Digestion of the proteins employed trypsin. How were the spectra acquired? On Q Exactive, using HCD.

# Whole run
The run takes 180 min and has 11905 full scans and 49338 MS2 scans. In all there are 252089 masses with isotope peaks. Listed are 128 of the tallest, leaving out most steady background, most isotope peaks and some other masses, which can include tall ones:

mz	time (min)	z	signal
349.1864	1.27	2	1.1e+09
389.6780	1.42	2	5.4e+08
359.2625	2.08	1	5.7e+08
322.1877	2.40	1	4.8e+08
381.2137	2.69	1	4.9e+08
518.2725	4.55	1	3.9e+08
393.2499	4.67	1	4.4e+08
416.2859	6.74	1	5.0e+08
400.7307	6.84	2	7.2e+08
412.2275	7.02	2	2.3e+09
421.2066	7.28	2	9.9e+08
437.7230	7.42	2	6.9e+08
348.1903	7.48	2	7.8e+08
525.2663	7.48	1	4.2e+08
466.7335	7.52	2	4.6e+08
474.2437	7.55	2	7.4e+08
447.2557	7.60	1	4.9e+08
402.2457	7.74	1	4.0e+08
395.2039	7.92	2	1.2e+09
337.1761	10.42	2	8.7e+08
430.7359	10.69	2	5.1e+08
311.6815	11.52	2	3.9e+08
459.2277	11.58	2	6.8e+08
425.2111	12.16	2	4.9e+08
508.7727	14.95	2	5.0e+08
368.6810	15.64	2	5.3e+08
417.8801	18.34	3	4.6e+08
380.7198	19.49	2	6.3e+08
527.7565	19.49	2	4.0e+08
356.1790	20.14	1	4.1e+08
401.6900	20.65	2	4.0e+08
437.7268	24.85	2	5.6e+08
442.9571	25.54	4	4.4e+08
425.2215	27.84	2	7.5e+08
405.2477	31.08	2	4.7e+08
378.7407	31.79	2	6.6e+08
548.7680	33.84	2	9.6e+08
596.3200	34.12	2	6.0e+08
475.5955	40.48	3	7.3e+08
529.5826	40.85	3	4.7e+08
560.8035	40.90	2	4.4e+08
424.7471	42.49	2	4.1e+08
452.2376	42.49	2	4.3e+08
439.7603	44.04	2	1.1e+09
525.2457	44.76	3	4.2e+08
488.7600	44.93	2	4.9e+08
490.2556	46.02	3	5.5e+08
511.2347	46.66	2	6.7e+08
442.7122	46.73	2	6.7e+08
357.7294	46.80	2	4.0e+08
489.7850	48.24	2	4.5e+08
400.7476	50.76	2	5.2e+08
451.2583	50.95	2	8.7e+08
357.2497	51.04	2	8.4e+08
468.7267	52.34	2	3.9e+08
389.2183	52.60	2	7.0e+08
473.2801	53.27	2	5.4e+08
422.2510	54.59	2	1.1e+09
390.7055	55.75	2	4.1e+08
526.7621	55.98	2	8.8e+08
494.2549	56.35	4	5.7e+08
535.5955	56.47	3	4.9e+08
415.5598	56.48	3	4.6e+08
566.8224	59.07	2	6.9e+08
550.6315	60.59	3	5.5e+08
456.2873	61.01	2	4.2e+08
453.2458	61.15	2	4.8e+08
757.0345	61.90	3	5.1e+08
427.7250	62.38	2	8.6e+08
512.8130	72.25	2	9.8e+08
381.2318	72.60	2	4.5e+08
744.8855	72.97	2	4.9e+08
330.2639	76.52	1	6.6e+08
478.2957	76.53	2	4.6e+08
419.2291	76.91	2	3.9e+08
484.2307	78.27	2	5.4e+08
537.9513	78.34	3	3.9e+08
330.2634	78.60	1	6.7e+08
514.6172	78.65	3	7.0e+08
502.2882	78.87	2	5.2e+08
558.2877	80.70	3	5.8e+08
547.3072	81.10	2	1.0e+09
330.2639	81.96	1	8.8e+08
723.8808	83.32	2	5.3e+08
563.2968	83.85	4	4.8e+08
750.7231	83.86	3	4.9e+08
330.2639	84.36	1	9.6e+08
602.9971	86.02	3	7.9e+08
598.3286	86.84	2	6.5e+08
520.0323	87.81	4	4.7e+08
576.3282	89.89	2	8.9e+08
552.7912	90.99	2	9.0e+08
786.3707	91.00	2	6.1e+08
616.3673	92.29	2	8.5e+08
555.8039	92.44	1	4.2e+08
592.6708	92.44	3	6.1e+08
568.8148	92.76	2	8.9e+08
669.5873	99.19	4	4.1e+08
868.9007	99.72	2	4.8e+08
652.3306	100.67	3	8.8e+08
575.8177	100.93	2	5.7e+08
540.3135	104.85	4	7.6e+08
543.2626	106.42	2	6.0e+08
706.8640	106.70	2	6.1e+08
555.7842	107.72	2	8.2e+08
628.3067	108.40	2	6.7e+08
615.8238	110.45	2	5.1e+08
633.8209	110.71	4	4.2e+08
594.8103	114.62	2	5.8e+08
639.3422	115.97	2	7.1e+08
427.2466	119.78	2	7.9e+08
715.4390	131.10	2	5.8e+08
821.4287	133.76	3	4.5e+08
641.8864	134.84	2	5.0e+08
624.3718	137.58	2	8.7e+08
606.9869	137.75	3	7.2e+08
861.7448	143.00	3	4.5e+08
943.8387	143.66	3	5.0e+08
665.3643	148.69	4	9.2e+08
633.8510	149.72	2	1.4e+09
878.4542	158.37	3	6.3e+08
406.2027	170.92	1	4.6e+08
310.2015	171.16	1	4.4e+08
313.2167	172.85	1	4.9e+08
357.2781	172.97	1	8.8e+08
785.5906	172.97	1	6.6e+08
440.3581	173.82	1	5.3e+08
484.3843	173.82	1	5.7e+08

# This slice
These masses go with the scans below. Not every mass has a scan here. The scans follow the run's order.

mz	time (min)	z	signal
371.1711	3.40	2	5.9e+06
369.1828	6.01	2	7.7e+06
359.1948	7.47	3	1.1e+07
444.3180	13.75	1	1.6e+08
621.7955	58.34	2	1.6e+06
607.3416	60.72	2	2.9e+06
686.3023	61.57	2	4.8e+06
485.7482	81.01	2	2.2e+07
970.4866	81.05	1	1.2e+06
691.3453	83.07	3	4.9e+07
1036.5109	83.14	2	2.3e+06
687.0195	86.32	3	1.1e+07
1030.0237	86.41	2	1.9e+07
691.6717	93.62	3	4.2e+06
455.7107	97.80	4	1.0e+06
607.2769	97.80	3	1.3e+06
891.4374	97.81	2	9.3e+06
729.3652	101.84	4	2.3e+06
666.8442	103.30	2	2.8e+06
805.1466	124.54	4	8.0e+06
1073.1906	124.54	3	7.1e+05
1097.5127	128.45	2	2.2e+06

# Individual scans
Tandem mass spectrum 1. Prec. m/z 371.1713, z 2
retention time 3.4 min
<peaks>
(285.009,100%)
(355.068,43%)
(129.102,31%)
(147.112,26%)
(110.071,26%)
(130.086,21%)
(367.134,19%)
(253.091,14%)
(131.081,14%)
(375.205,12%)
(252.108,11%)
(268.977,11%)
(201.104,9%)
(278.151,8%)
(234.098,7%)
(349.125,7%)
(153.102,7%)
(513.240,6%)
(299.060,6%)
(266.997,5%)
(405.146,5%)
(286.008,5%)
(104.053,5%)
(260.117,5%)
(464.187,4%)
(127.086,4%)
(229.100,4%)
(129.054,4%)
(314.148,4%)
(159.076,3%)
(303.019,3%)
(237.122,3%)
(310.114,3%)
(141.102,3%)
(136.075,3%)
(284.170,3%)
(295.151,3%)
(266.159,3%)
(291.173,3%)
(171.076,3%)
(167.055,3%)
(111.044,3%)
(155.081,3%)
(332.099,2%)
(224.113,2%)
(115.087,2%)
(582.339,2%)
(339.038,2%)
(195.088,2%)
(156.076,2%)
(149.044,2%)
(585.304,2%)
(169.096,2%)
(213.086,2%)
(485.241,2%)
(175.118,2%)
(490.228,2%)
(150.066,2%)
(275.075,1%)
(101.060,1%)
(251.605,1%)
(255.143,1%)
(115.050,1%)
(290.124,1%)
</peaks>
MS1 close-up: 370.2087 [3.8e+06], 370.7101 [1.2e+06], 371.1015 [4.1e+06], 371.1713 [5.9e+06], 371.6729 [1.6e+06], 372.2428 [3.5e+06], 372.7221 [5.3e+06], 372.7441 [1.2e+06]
Proposed sequence: GGHDPMK
Probability correct: 98%
Annotated peaks: [(104.053, "M immonium"), (110.071, "H immonium"), (115.050, "b2+"), (129.102, "y1-H2O+"), (130.086, "y1-NH3+"), (147.112, "y1+"), (224.113, "a3+"), (234.098, "b3-H2O+"), (252.108, "b3+"), (278.151, "y2+"), (310.114, "int. GHD"), (314.148, "y5++"), (349.125, "b4-H2O+"), (367.134, "b4+"), (375.205, "y3+"), (464.187, "b5+"), (490.228, "y4+")]

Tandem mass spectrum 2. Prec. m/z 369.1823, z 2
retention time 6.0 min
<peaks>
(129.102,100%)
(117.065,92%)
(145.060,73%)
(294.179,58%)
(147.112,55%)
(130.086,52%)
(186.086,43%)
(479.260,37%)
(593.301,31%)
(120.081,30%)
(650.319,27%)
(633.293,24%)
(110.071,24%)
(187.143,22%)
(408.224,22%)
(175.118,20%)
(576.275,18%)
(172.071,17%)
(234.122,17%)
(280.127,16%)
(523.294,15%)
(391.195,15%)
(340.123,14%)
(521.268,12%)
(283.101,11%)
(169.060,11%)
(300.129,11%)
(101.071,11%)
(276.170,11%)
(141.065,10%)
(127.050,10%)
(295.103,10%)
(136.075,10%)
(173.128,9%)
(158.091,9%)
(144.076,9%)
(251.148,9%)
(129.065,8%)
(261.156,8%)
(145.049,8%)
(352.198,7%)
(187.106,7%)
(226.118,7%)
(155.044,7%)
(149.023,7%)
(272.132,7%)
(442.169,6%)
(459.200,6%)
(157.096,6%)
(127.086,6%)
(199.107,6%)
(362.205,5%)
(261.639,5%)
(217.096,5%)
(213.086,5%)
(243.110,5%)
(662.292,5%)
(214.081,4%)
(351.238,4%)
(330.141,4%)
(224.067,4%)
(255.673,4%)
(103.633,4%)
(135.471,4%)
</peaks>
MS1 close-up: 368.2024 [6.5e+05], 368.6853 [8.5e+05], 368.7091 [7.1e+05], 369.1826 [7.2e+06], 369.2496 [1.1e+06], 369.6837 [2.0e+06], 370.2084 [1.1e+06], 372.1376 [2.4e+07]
Proposed sequence: SGNANFK
Probability correct: 99%
Annotated peaks: [(117.065, "a2+"), (120.081, "F immonium"), (127.050, "b2-H2O+"), (129.102, "y1-H2O+"), (130.086, "y1-NH3+"), (144.076, "int. GN-CO"), (145.060, "b2+"), (147.112, "y1+"), (158.091, "int. NA-CO"), (172.071, "int. GN"), (186.086, "int. NA"), (243.110, "int. GNA"), (276.170, "y2-H2O+"), (294.179, "y2+"), (300.129, "int. NAN"), (330.141, "b4+"), (391.195, "y3-NH3+"), (408.224, "y3+"), (479.260, "y4+"), (576.275, "y5-NH3+"), (593.301, "y5+"), (633.293, "y6-NH3+"), (650.319, "y6+")]

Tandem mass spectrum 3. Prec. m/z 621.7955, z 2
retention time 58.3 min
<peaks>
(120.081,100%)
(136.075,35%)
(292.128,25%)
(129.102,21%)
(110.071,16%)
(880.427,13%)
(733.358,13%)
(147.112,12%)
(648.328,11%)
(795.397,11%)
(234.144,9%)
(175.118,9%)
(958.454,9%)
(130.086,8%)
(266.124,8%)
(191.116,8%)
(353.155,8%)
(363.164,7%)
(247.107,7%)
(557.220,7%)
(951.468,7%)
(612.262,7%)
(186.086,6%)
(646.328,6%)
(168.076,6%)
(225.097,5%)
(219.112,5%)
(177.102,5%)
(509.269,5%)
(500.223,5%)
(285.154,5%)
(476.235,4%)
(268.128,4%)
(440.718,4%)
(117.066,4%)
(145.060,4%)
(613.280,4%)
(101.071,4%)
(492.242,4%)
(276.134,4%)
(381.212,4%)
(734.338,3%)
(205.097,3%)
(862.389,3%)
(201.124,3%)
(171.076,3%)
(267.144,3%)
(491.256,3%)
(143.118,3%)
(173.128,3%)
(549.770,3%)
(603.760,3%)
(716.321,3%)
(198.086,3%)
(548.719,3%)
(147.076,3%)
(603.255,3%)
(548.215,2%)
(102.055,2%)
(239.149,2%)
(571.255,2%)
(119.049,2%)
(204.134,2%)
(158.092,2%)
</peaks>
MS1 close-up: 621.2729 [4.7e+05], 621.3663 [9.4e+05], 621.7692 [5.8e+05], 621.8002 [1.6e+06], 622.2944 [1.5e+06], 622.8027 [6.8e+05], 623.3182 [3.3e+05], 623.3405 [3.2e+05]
Proposed sequence: SGFAFSHQFSK
Probability correct: 99%
Annotated peaks: [(101.071, "Q immonium"), (110.071, "H immonium"), (117.066, "a2+"), (120.081, "F immonium"), (129.102, "y1-H2O+"), (130.086, "y1-NH3+"), (145.060, "b2+"), (147.112, "y1+"), (177.102, "int. GF-CO"), (191.116, "int. FA-CO"), (205.097, "int. GF"), (219.112, "int. FA"), (225.097, "int. SH"), (234.144, "y2+"), (266.124, "int. HQ"), (276.134, "int. QF"), (292.128, "b3+"), (353.155, "int. SHQ"), (363.164, "b4+"), (381.212, "y3+"), (440.718, "y7++"), (476.235, "y8++"), (491.256, "y4-H2O+"), (492.242, "y4-NH3+"), (500.223, "int. FSHQ"), (509.269, "y4+"), (549.770, "y9++"), (613.280, "p-NH3++"), (646.328, "y5+"), (733.358, "y6+"), (880.427, "y7+"), (951.468, "y8+")]

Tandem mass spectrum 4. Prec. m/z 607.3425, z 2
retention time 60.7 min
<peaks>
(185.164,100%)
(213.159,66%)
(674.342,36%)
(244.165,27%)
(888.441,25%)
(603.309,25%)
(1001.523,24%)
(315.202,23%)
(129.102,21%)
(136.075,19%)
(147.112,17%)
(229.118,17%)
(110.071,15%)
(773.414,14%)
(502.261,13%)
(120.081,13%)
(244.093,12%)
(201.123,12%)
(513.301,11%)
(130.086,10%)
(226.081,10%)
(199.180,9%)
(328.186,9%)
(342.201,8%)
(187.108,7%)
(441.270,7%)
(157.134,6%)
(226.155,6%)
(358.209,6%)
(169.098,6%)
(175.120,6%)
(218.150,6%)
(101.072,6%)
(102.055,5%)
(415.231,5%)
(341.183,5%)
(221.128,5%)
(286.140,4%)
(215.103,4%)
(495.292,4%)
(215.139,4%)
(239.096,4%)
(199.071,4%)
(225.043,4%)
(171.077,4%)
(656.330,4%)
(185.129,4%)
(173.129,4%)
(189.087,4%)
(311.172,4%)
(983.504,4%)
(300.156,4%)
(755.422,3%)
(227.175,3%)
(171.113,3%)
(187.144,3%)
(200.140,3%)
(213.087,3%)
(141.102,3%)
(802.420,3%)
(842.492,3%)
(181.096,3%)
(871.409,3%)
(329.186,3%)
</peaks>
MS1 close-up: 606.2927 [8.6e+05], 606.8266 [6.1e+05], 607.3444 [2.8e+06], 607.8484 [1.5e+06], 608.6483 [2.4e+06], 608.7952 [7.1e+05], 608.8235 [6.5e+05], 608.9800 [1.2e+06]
Proposed sequence: VLLDVATSGNPK
Probability correct: 99%
Annotated peaks: [(129.102, "y1-H2O+"), (130.086, "y1-NH3+"), (147.112, "y1+"), (171.077, "int. TS-H2O"), (171.113, "int. VA"), (185.164, "a2+"), (187.108, "int. DV-CO"), (189.087, "int. TS"), (199.180, "int. LL-CO"), (201.123, "int. LD-CO"), (213.159, "b2+"), (215.103, "int. DV"), (226.155, "y2-H2O+"), (227.175, "int. LL"), (229.118, "int. LD"), (244.165, "y2+"), (286.140, "int. DVA"), (328.186, "int. LDV"), (341.183, "y3-NH3+"), (342.201, "int. LLD"), (358.209, "y3+"), (415.231, "y4+"), (441.270, "b4+"), (502.261, "y5+"), (603.309, "y6+"), (656.330, "y7-H2O+"), (674.342, "y7+"), (773.414, "y8+"), (871.409, "y9-NH3+"), (888.441, "y9+"), (1001.523, "y10+")]

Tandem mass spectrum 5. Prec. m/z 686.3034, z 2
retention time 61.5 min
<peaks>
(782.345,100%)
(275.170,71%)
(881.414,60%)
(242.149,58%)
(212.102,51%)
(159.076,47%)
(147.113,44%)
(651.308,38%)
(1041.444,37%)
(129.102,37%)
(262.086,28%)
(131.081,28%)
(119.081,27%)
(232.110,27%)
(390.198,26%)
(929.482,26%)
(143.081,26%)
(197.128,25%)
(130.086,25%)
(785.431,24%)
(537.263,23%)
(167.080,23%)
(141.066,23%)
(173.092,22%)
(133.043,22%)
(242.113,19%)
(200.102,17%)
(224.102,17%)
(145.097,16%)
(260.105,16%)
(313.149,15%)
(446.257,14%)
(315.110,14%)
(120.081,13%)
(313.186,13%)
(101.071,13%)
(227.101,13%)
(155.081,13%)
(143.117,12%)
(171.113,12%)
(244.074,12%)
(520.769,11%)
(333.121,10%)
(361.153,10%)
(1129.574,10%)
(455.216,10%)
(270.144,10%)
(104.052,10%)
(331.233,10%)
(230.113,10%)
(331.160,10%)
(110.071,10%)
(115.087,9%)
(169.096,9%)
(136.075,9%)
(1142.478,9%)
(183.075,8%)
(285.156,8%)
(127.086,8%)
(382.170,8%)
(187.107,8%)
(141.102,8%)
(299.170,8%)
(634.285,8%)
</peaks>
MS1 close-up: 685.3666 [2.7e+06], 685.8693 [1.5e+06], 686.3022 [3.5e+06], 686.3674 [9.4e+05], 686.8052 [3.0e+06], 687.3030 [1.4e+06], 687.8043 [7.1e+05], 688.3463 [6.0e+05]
Proposed sequence: ASATC(+57.02)VMNFDGAK
Probability correct: 99%
Annotated peaks: [(104.052, "M immonium"), (120.081, "F immonium"), (129.102, "y1-H2O+"), (130.086, "y1-NH3+"), (131.081, "a2+"), (133.043, "C(cam) immonium"), (141.066, "b2-H2O+"), (145.097, "int. AT-CO"), (147.113, "y1+"), (155.081, "int. AT-H2O"), (159.076, "b2+"), (173.092, "int. AT"), (212.102, "b3-H2O+"), (230.113, "b3+"), (232.110, "int. C(+57.02)V-CO"), (244.074, "int. TC(+57.02)-H2O"), (260.105, "int. C(+57.02)V"), (262.086, "int. TC(+57.02)"), (275.170, "y3+"), (313.149, "b4-H2O+"), (315.110, "int. ATC(+57.02)-H2O"), (331.160, "b4+"), (333.121, "int. ATC(+57.02)"), (361.153, "int. TC(+57.02)V"), (390.198, "y4+"), (537.263, "y5+"), (634.285, "y6-NH3+"), (651.308, "y6+"), (782.345, "y7+"), (881.414, "y8+"), (1041.444, "y9+")]

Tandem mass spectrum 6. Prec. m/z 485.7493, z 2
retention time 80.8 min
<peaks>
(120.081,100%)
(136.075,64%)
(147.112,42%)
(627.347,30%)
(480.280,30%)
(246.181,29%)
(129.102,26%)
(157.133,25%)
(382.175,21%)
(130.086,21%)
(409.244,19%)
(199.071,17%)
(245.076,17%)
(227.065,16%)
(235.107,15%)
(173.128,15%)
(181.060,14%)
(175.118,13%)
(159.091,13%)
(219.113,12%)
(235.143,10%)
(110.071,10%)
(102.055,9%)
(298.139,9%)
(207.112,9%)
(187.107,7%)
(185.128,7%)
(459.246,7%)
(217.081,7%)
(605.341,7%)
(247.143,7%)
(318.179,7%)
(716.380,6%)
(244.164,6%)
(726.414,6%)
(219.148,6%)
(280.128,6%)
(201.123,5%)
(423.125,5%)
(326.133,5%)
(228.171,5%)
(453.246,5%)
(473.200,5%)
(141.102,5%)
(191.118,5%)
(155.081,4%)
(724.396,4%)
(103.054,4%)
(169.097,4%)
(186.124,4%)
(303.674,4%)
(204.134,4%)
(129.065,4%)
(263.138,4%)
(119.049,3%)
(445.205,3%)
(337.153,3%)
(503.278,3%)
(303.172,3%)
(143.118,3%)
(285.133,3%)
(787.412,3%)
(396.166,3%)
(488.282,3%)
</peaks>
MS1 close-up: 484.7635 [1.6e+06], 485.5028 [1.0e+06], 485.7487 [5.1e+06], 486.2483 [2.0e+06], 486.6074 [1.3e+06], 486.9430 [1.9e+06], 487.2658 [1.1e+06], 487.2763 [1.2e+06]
Proposed sequence: EDVFAYVK
Probability correct: 99%
Annotated peaks: [(102.055, "a1+"), (120.081, "F immonium"), (129.102, "y1-H2O+"), (130.086, "y1-NH3+"), (136.075, "Y immonium"), (147.112, "y1+"), (191.118, "int. FA-CO"), (207.112, "int. AY-CO"), (217.081, "a2+"), (219.113, "int. FA"), (219.148, "int. VF-CO"), (227.065, "b2-H2O+"), (228.171, "y2-H2O+"), (235.107, "int. AY"), (235.143, "int. YV-CO"), (245.076, "b2+"), (246.181, "y2+"), (247.143, "int. VF"), (263.138, "int. YV"), (318.179, "int. VFA"), (326.133, "b3-H2O+"), (382.175, "int. FAY"), (409.244, "y3+"), (473.200, "b4-H2O+"), (480.280, "y4+"), (627.347, "y5+"), (726.414, "y6+")]

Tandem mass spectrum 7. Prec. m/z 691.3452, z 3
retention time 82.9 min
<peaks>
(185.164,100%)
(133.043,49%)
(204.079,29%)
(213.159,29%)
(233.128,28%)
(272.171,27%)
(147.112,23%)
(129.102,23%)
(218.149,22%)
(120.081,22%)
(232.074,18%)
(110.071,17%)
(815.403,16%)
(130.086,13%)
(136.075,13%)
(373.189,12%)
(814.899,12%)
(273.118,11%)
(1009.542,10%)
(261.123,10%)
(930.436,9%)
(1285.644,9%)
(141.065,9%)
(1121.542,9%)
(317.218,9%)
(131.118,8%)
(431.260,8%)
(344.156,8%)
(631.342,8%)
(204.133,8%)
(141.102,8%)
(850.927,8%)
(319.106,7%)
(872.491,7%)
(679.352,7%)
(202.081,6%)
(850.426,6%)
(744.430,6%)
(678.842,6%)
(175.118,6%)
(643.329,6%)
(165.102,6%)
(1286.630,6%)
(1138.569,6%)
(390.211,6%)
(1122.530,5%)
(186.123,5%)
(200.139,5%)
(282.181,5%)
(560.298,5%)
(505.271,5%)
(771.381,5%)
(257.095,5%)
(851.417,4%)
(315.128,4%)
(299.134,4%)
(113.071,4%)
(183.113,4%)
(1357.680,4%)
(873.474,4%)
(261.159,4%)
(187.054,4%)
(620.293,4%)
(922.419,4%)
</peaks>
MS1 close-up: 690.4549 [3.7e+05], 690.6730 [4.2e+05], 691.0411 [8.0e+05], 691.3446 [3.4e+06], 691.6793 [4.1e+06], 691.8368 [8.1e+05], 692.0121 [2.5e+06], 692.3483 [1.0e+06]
Proposed sequence: VLC(+57.02)ASNAAFEHQLAENVAK
Probability correct: 99%
Annotated peaks: [(110.071, "H immonium"), (120.081, "F immonium"), (129.102, "y1-H2O+"), (130.086, "y1-NH3+"), (133.043, "C(cam) immonium"), (147.112, "y1+"), (185.164, "a2+"), (200.139, "y2-H2O+"), (202.081, "int. SN"), (204.079, "int. C(+57.02)A-CO"), (213.159, "b2+"), (218.149, "y2+"), (232.074, "int. C(+57.02)A"), (273.118, "int. ASN"), (315.128, "int. AEN"), (317.218, "y3+"), (319.106, "int. C(+57.02)AS"), (344.156, "int. ASNA"), (373.189, "b3+"), (431.260, "y4+"), (505.271, "y9++"), (560.298, "y5+"), (631.342, "y6+"), (643.329, "y11++"), (678.842, "y12++"), (744.430, "y7+"), (771.381, "y14++"), (814.899, "y15++"), (815.403, "y15++ M+1"), (850.426, "y16++"), (850.927, "y16++ M+1"), (872.491, "y8+"), (930.436, "y17++"), (1009.542, "y9+"), (1121.542, "y10-NH3+"), (1138.569, "y10+"), (1285.644, "y11+")]

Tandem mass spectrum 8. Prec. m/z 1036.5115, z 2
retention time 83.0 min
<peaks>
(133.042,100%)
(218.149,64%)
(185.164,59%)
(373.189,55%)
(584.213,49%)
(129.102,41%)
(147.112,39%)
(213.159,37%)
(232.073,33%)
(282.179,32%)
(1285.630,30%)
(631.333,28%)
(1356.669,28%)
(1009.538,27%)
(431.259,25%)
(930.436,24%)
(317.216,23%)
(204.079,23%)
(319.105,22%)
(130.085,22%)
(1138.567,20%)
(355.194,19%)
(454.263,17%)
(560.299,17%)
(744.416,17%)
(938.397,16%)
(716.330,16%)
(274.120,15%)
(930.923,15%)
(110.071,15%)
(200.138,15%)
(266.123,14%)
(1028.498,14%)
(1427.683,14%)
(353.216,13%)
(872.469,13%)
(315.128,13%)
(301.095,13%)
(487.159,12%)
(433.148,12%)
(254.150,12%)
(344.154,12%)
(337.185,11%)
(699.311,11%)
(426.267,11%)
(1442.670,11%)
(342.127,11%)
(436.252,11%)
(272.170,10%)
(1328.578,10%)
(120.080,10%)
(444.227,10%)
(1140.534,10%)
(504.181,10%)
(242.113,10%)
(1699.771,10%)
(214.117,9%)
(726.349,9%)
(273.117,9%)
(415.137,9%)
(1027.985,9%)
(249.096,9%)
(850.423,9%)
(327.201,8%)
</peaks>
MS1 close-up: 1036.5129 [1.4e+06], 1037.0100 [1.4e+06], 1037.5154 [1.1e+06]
The same neutral mass as scan 7, in a different charge state and at about the same time. Shared peaks include that scan's y5+, y6+, y7+, y9+, y10+, y11+, y16++ and y17++.
Proposed sequence: VLC(+57.02)ASNAAFEHQLAENVAK
Probability correct: 99%
Annotated peaks: [(110.071, "H immonium"), (120.080, "F immonium"), (129.102, "y1-H2O+"), (130.085, "y1-NH3+"), (133.042, "C(cam) immonium"), (147.112, "y1+"), (185.164, "a2+"), (200.138, "y2-H2O+"), (204.079, "int. C(+57.02)A-CO"), (213.159, "b2+"), (214.117, "int. NV"), (218.149, "y2+"), (232.073, "int. C(+57.02)A"), (266.123, "int. HQ"), (273.117, "int. ASN"), (274.120, "int. LC(+57.02)"), (301.095, "int. C(+57.02)AS-H2O"), (315.128, "int. AEN"), (317.216, "y3+"), (319.105, "int. C(+57.02)AS"), (344.154, "int. ASNA"), (373.189, "b3+"), (431.259, "y4+"), (433.148, "int. C(+57.02)ASN"), (444.227, "b4+"), (560.299, "y5+"), (631.333, "y6+"), (699.311, "b7-NH3+"), (716.330, "b7+"), (744.416, "y7+"), (850.423, "y16++"), (872.469, "y8+"), (930.436, "y17++"), (1009.538, "y9+"), (1027.985, "p-NH3++"), (1138.567, "y10+"), (1285.630, "y11+"), (1328.578, "b12+"), (1356.669, "y12+")]

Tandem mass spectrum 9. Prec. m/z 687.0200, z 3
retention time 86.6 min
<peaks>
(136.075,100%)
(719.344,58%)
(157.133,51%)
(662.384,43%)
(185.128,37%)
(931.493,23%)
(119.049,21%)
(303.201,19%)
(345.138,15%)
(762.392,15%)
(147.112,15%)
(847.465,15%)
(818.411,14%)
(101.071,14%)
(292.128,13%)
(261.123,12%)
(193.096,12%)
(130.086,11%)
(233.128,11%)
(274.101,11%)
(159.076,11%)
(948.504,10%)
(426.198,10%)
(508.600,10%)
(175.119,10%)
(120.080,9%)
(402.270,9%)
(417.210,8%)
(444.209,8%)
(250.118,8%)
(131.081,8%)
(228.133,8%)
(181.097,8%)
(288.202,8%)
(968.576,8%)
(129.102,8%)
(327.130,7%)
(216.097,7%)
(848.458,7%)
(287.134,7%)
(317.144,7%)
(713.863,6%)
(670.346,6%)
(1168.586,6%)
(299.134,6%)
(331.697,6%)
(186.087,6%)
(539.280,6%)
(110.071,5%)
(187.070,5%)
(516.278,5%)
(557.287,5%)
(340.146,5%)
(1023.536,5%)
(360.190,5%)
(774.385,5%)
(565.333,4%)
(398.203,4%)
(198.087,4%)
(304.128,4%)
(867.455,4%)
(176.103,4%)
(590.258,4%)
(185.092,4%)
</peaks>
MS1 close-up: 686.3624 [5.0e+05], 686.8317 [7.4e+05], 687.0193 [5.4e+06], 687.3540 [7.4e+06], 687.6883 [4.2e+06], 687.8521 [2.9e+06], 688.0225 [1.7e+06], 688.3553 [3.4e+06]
Proposed sequence: ALYQTNTVGYTGQPYVGVK
Probability correct: 99%
Annotated peaks: [(101.071, "Q immonium"), (129.102, "y1-H2O+"), (130.086, "y1-NH3+"), (131.081, "int. TG-CO"), (136.075, "Y immonium"), (147.112, "y1+"), (157.133, "a2+"), (159.076, "int. TG"), (185.128, "b2+"), (186.087, "int. GQ"), (198.087, "int. TN-H2O"), (216.097, "int. TN"), (233.128, "int. PY-CO"), (261.123, "int. PY"), (287.134, "int. TGQ"), (292.128, "int. YQ"), (299.134, "int. TNT-H2O"), (303.201, "y3+"), (317.144, "int. TNT"), (331.697, "y6++"), (360.190, "int. PYV"), (402.270, "y4+"), (417.210, "int. PYVG"), (516.278, "int. PYVGV"), (565.333, "y5+"), (662.384, "y6+"), (847.465, "y8+"), (931.493, "y9-NH3+"), (948.504, "y9+"), (1168.586, "y11+")]

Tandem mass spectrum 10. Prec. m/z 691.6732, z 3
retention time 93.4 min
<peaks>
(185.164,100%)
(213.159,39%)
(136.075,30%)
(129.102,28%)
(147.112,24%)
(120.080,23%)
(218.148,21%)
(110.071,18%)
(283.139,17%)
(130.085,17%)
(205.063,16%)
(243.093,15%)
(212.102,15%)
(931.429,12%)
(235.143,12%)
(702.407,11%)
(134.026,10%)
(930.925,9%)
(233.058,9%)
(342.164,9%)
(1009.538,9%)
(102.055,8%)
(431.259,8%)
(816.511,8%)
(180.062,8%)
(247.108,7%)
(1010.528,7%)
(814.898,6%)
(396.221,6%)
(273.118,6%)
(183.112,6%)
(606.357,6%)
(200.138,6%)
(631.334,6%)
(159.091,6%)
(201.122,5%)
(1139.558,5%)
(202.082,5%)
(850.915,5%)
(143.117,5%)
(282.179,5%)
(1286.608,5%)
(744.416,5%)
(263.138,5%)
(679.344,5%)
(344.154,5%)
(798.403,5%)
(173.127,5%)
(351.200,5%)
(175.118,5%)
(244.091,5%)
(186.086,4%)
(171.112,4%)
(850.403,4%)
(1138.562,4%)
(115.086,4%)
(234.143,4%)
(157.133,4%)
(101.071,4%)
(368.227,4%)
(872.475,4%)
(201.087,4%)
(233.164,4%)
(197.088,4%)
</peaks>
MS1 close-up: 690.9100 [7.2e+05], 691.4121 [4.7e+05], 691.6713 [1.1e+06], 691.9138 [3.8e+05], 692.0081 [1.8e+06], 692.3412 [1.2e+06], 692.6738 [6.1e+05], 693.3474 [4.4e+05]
Proposed sequence: VLC(+57.02)ASN(+0.98)AAFEHQLAENVAK
Probability correct: 35%
Also possible: VLC(+57.02)ASNAAFEHQ(+0.98)LAENVAK (prob. 15%); other (prob. 50%)
The peaks do not settle the modification site.
Annotated peaks (top candidate): [(101.071, "Q immonium"), (102.055, "E immonium"), (110.071, "H immonium"), (120.080, "F immonium"), (129.102, "y1-H2O+"), (130.085, "y1-NH3+"), (143.117, "int. VA-CO"), (147.112, "y1+"), (171.112, "int. VA"), (185.164, "a2+"), (200.138, "y2-H2O+"), (201.087, "int. AE"), (201.122, "y2-NH3+"), (213.159, "b2+"), (218.148, "y2+"), (244.091, "int. EN"), (431.259, "y4+"), (631.334, "y6+"), (744.416, "y7+"), (850.915, "y16++"), (872.475, "y8+"), (930.925, "y17++"), (931.429, "y17++ M+1"), (1009.538, "y9+"), (1138.562, "y10+"), (1139.558, "y10+ M+1")]

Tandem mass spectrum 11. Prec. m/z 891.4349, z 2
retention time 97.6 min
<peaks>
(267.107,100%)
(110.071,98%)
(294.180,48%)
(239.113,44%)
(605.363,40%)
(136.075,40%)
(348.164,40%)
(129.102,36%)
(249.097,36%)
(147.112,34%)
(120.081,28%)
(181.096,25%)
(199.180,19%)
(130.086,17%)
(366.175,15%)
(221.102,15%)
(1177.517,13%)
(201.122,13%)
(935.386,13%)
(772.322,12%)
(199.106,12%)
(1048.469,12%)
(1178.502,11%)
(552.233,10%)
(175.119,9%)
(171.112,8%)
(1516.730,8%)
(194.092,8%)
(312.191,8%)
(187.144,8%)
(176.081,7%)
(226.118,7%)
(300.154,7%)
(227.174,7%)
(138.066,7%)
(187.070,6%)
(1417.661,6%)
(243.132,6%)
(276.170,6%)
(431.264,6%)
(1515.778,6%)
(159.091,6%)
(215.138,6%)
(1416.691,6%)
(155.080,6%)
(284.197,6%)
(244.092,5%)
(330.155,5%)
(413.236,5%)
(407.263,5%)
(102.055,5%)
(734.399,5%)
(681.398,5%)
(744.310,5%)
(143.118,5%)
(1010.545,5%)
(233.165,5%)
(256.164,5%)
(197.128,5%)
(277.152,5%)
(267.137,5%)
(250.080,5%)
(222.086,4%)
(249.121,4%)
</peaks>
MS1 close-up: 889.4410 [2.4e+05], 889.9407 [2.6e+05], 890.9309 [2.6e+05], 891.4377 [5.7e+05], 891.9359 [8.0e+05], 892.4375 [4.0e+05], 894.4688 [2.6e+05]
Proposed sequence: HEVGEGYYIEPTIFK
Probability correct: 99%
Annotated peaks: [(102.055, "E immonium"), (110.071, "H immonium"), (120.081, "F immonium"), (129.102, "y1-H2O+"), (130.086, "y1-NH3+"), (136.075, "Y immonium"), (147.112, "y1+"), (171.112, "int. PT-CO"), (181.096, "int. PT-H2O"), (187.070, "int. GE"), (187.144, "int. TI-CO"), (197.128, "int. TI-H2O"), (199.106, "int. PT"), (215.138, "int. TI"), (239.113, "a2+"), (243.132, "int. IE"), (244.092, "int. GEG"), (249.097, "b2-H2O+"), (267.107, "b2+"), (276.170, "y2-H2O+"), (277.152, "y2-NH3+"), (294.180, "y2+"), (312.191, "int. PTI"), (348.164, "b3-H2O+"), (366.175, "b3+"), (407.263, "y3+"), (552.233, "b5+"), (605.363, "y5+"), (734.399, "y6+"), (772.322, "b7+"), (935.386, "b8+"), (1010.545, "y8+"), (1048.469, "b9+"), (1177.517, "b10+"), (1416.691, "y12+"), (1515.778, "y13+")]

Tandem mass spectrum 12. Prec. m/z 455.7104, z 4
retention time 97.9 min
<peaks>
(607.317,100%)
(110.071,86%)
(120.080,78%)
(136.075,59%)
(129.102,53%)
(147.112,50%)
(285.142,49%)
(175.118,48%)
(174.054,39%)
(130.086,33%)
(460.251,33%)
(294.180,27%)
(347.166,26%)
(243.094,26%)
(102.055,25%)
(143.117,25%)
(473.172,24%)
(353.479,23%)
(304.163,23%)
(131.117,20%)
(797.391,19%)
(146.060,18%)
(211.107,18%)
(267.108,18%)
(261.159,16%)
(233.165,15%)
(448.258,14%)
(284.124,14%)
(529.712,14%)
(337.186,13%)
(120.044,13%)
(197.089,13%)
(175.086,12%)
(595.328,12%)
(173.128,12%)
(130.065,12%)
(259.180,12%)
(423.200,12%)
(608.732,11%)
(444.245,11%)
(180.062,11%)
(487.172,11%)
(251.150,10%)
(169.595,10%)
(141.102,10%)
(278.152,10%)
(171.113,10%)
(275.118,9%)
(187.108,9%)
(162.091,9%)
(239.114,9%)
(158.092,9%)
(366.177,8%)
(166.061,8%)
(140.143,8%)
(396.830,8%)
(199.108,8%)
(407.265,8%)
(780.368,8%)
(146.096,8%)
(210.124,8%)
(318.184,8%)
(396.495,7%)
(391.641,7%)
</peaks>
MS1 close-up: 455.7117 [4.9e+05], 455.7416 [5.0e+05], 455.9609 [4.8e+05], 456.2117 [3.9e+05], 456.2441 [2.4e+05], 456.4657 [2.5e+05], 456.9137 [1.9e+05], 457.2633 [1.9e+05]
Compared with scan 11, the neutral mass is about 37.96 Da heavier. The peaks in common include scan 11's b2+, b3+, y1+, y2+ and y3+.
Proposed sequence: HEVGEGYYIEPTIFK with a calcium ion in place of two protons (+37.947 Da); the site is not settled
Probability correct: 90%
Annotated peaks: [(102.055, "E immonium"), (110.071, "H immonium"), (120.080, "F immonium"), (129.102, "y1-H2O+"), (130.086, "y1-NH3+"), (136.075, "Y immonium"), (147.112, "y1+"), (239.114, "a2+"), (267.108, "b2+"), (294.180, "y2+"), (366.177, "b3+"), (407.265, "y3+"), (423.200, "b4+"), (487.172, "b8++"), (607.317, "y10-NH3++")]

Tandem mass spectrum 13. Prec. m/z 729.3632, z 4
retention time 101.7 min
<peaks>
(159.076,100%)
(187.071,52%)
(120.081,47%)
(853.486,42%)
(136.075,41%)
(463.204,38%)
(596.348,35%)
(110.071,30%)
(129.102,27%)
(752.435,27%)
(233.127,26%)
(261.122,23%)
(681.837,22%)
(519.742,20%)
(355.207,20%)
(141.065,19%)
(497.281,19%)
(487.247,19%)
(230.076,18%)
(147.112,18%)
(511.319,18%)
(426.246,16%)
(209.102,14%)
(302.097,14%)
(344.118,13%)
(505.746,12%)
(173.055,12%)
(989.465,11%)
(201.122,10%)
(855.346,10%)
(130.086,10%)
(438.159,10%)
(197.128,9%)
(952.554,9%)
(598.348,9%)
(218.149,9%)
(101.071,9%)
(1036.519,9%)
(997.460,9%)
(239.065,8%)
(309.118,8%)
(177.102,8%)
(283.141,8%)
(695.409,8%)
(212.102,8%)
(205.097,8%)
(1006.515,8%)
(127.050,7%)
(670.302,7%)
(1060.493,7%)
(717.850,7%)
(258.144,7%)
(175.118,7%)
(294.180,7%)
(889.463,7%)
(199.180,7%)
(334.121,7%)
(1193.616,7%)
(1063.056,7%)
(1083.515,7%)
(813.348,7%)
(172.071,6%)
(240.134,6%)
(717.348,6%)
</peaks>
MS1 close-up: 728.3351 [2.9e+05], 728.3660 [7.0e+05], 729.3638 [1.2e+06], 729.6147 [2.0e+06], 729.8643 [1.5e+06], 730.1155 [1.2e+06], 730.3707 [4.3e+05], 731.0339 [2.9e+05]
Proposed sequence: DADGGNPYIYRPLTENDAVTGVVAAHAK
Probability correct: 99%
Annotated peaks: [(110.071, "H immonium"), (129.102, "y1-H2O+"), (130.086, "y1-NH3+"), (136.075, "Y immonium"), (147.112, "y1+"), (159.076, "a2+"), (172.071, "int. GN"), (173.055, "int. DG"), (187.071, "b2+"), (201.122, "y2-NH3+"), (209.102, "int. AH"), (212.102, "int. NP"), (218.149, "y2+"), (230.076, "int. ND"), (233.127, "int. PY-CO"), (240.134, "int. VTG-H2O"), (258.144, "int. VTG"), (261.122, "int. PY"), (302.097, "b3+"), (344.118, "int. DGGN"), (355.207, "y3+"), (426.246, "y4+"), (497.281, "y5+"), (596.348, "y6+"), (670.302, "int. PLTEND"), (695.409, "y7+"), (752.435, "y8+"), (853.486, "y9+"), (952.554, "y10+"), (1006.515, "y19++")]

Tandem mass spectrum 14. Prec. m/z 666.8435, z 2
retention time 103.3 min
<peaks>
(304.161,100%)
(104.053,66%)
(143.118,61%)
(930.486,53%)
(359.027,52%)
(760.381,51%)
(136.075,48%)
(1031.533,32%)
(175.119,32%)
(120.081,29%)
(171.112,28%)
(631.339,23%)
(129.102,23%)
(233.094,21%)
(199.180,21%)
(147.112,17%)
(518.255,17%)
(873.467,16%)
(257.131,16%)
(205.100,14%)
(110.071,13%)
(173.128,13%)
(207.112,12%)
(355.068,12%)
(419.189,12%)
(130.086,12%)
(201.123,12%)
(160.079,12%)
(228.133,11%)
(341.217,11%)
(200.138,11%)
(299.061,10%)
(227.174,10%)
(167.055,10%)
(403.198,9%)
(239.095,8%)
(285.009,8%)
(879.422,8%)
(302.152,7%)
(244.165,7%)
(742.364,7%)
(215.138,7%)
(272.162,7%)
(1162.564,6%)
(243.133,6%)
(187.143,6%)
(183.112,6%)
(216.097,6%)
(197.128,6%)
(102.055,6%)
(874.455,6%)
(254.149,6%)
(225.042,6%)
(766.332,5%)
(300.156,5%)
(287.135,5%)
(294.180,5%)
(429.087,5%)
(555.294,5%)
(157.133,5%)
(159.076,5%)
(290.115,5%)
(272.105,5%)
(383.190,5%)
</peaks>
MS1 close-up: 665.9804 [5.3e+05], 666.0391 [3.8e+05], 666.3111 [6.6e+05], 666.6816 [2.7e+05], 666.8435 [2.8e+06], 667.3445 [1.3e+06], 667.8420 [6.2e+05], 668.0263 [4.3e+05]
Proposed sequence: GLMTGIEIVDER
Probability correct: 99%
Annotated peaks: [(102.055, "E immonium"), (104.053, "M immonium"), (143.118, "a2+"), (159.076, "int. TG"), (171.112, "b2+"), (175.119, "y1+"), (205.100, "int. MT-CO"), (215.138, "int. IE-CO"), (233.094, "int. MT"), (243.133, "int. IE"), (254.149, "int. TGI-H2O"), (272.105, "int. MTG-H2O"), (272.162, "int. TGI"), (287.135, "y2-NH3+"), (290.115, "int. MTG"), (300.156, "int. GIE"), (302.152, "b3+"), (304.161, "y2+"), (403.198, "b4+"), (419.189, "y3+"), (518.255, "y4+"), (555.294, "b6-H2O+"), (631.339, "y5+"), (742.364, "y6-H2O+"), (760.381, "y6+"), (873.467, "y7+"), (930.486, "y8+"), (1031.533, "y9+"), (1162.564, "y10+")]

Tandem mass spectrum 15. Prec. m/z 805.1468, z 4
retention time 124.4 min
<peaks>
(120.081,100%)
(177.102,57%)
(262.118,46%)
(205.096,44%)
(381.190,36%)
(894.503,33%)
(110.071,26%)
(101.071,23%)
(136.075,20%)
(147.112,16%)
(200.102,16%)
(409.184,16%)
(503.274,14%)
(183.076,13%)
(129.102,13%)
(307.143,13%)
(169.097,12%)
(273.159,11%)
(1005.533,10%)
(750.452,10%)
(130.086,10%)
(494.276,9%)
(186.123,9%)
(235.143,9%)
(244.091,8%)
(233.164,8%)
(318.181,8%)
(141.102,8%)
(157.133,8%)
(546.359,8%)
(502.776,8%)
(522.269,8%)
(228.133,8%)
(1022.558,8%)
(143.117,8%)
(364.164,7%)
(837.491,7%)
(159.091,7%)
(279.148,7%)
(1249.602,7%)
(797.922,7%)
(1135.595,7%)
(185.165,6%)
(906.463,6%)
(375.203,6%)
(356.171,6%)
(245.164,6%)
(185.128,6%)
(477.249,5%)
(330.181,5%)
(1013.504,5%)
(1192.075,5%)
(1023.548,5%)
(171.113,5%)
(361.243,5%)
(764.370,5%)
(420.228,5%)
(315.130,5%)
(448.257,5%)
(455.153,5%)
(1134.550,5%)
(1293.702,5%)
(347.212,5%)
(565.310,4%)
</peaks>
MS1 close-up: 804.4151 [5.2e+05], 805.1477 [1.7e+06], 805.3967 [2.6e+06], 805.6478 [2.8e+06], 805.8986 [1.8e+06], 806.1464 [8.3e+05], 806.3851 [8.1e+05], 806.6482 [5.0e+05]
Proposed sequence: GFGFIAQDNGGQDVFAHYSAIQGSGFK(+57.02)TLK
Probability correct: 90%
Annotated peaks: [(101.071, "Q immonium"), (110.071, "H immonium"), (120.081, "F immonium"), (129.102, "y1-H2O+"), (130.086, "y1-NH3+"), (136.075, "Y immonium"), (147.112, "y1+"), (157.133, "int. IA-CO"), (177.102, "a2+"), (185.128, "int. IA"), (200.102, "int. AQ"), (205.096, "b2+"), (244.091, "int. QD"), (262.118, "b3+"), (315.130, "int. AQD"), (318.181, "int. GFI"), (347.212, "y5++"), (356.171, "int. FAH"), (361.243, "y3+"), (381.190, "a4+"), (409.184, "b4+"), (494.276, "a5+"), (502.776, "y9-H2O++"), (503.274, "y9-NH3++"), (522.269, "b5+"), (546.359, "y4+"), (750.452, "y6+"), (837.491, "y7+"), (894.503, "y8+"), (906.463, "y16++"), (1005.533, "y9-NH3+"), (1013.504, "y18++"), (1022.558, "y9+"), (1293.702, "y12+")]

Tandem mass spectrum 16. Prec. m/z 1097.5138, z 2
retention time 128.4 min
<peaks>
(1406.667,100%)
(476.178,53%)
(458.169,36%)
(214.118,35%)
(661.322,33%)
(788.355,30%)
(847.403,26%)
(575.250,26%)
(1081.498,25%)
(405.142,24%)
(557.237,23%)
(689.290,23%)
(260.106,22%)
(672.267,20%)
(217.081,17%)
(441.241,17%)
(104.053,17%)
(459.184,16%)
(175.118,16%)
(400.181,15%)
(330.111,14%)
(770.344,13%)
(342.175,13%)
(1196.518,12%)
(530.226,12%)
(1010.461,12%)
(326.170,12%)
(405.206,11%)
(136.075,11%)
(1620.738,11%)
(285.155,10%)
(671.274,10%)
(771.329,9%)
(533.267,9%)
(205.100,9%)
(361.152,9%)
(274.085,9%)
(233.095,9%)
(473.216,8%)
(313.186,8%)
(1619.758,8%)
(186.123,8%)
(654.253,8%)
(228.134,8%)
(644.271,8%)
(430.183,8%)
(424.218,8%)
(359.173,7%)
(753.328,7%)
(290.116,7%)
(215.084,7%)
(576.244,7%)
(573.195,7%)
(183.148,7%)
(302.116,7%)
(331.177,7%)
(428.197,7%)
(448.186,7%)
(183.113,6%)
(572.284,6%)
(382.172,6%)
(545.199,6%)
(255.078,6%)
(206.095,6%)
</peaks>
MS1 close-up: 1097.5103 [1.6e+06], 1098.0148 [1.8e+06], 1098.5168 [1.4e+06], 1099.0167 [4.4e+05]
Proposed sequence: DTMGAVNVPIDAYWGAQTER
Probability correct: 99%
Annotated peaks: [(104.053, "M immonium"), (136.075, "Y immonium"), (175.118, "y1+"), (186.123, "int. VN-CO"), (205.100, "int. TM-CO"), (214.118, "int. VN"), (215.084, "int. TM-H2O"), (217.081, "b2+"), (228.134, "int. GAV"), (233.095, "int. TM"), (260.106, "int. MGA"), (285.155, "int. AVN"), (290.116, "int. TMG"), (313.186, "int. VNV"), (326.170, "int. PID"), (330.111, "b3-H2O+"), (342.175, "int. GAVN"), (359.173, "int. MGAV"), (361.152, "int. TMGA"), (405.142, "b4+"), (405.206, "y3+"), (448.186, "a5+"), (458.169, "b5-H2O+"), (476.178, "b5+"), (533.267, "y4+"), (557.237, "b6-H2O+"), (575.250, "b6+"), (661.322, "y6+"), (671.274, "b7-H2O+"), (672.267, "b7-NH3+"), (689.290, "b7+"), (770.344, "b8-H2O+"), (771.329, "b8-NH3+"), (788.355, "b8+"), (847.403, "y7+"), (1010.461, "y8+"), (1081.498, "y9+"), (1196.518, "y10+"), (1406.667, "y12+"), (1619.758, "y14+")]

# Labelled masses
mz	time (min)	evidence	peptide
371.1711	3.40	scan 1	GGHDPMK
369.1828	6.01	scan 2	SGNANFK
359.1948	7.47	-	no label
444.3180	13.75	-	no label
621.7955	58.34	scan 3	SGFAFSHQFSK
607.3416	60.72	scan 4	VLLDVATSGNPK
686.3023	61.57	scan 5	ASATC(+57.02)VMNFDGAK
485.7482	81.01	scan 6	EDVFAYVK
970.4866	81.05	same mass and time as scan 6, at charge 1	EDVFAYVK
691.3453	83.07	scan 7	VLC(+57.02)ASNAAFEHQLAENVAK
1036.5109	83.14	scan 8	VLC(+57.02)ASNAAFEHQLAENVAK
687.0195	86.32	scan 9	ALYQTNTVGYTGQPYVGVK
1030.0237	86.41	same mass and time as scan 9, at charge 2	ALYQTNTVGYTGQPYVGVK
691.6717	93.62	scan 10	VLC(+57.02)ASN(+0.98)AAFEHQLAENVAK (only a guess)
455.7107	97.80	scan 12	HEVGEGYYIEPTIFK plus a calcium ion in place of two protons (+37.947 Da), site not determined
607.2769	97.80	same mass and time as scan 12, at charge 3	HEVGEGYYIEPTIFK with a calcium ion in place of two protons (+37.947 Da) (unlocalised)
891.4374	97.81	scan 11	HEVGEGYYIEPTIFK
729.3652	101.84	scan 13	DADGGNPYIYRPLTENDAVTGVVAAHAK
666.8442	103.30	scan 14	GLMTGIEIVDER
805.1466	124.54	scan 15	GFGFIAQDNGGQDVFAHYSAIQGSGFK(+57.02)TLK
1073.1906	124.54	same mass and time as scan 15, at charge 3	GFGFIAQDNGGQDVFAHYSAIQGSGFK(+57.02)TLK
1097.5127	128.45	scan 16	DTMGAVNVPIDAYWGAQTER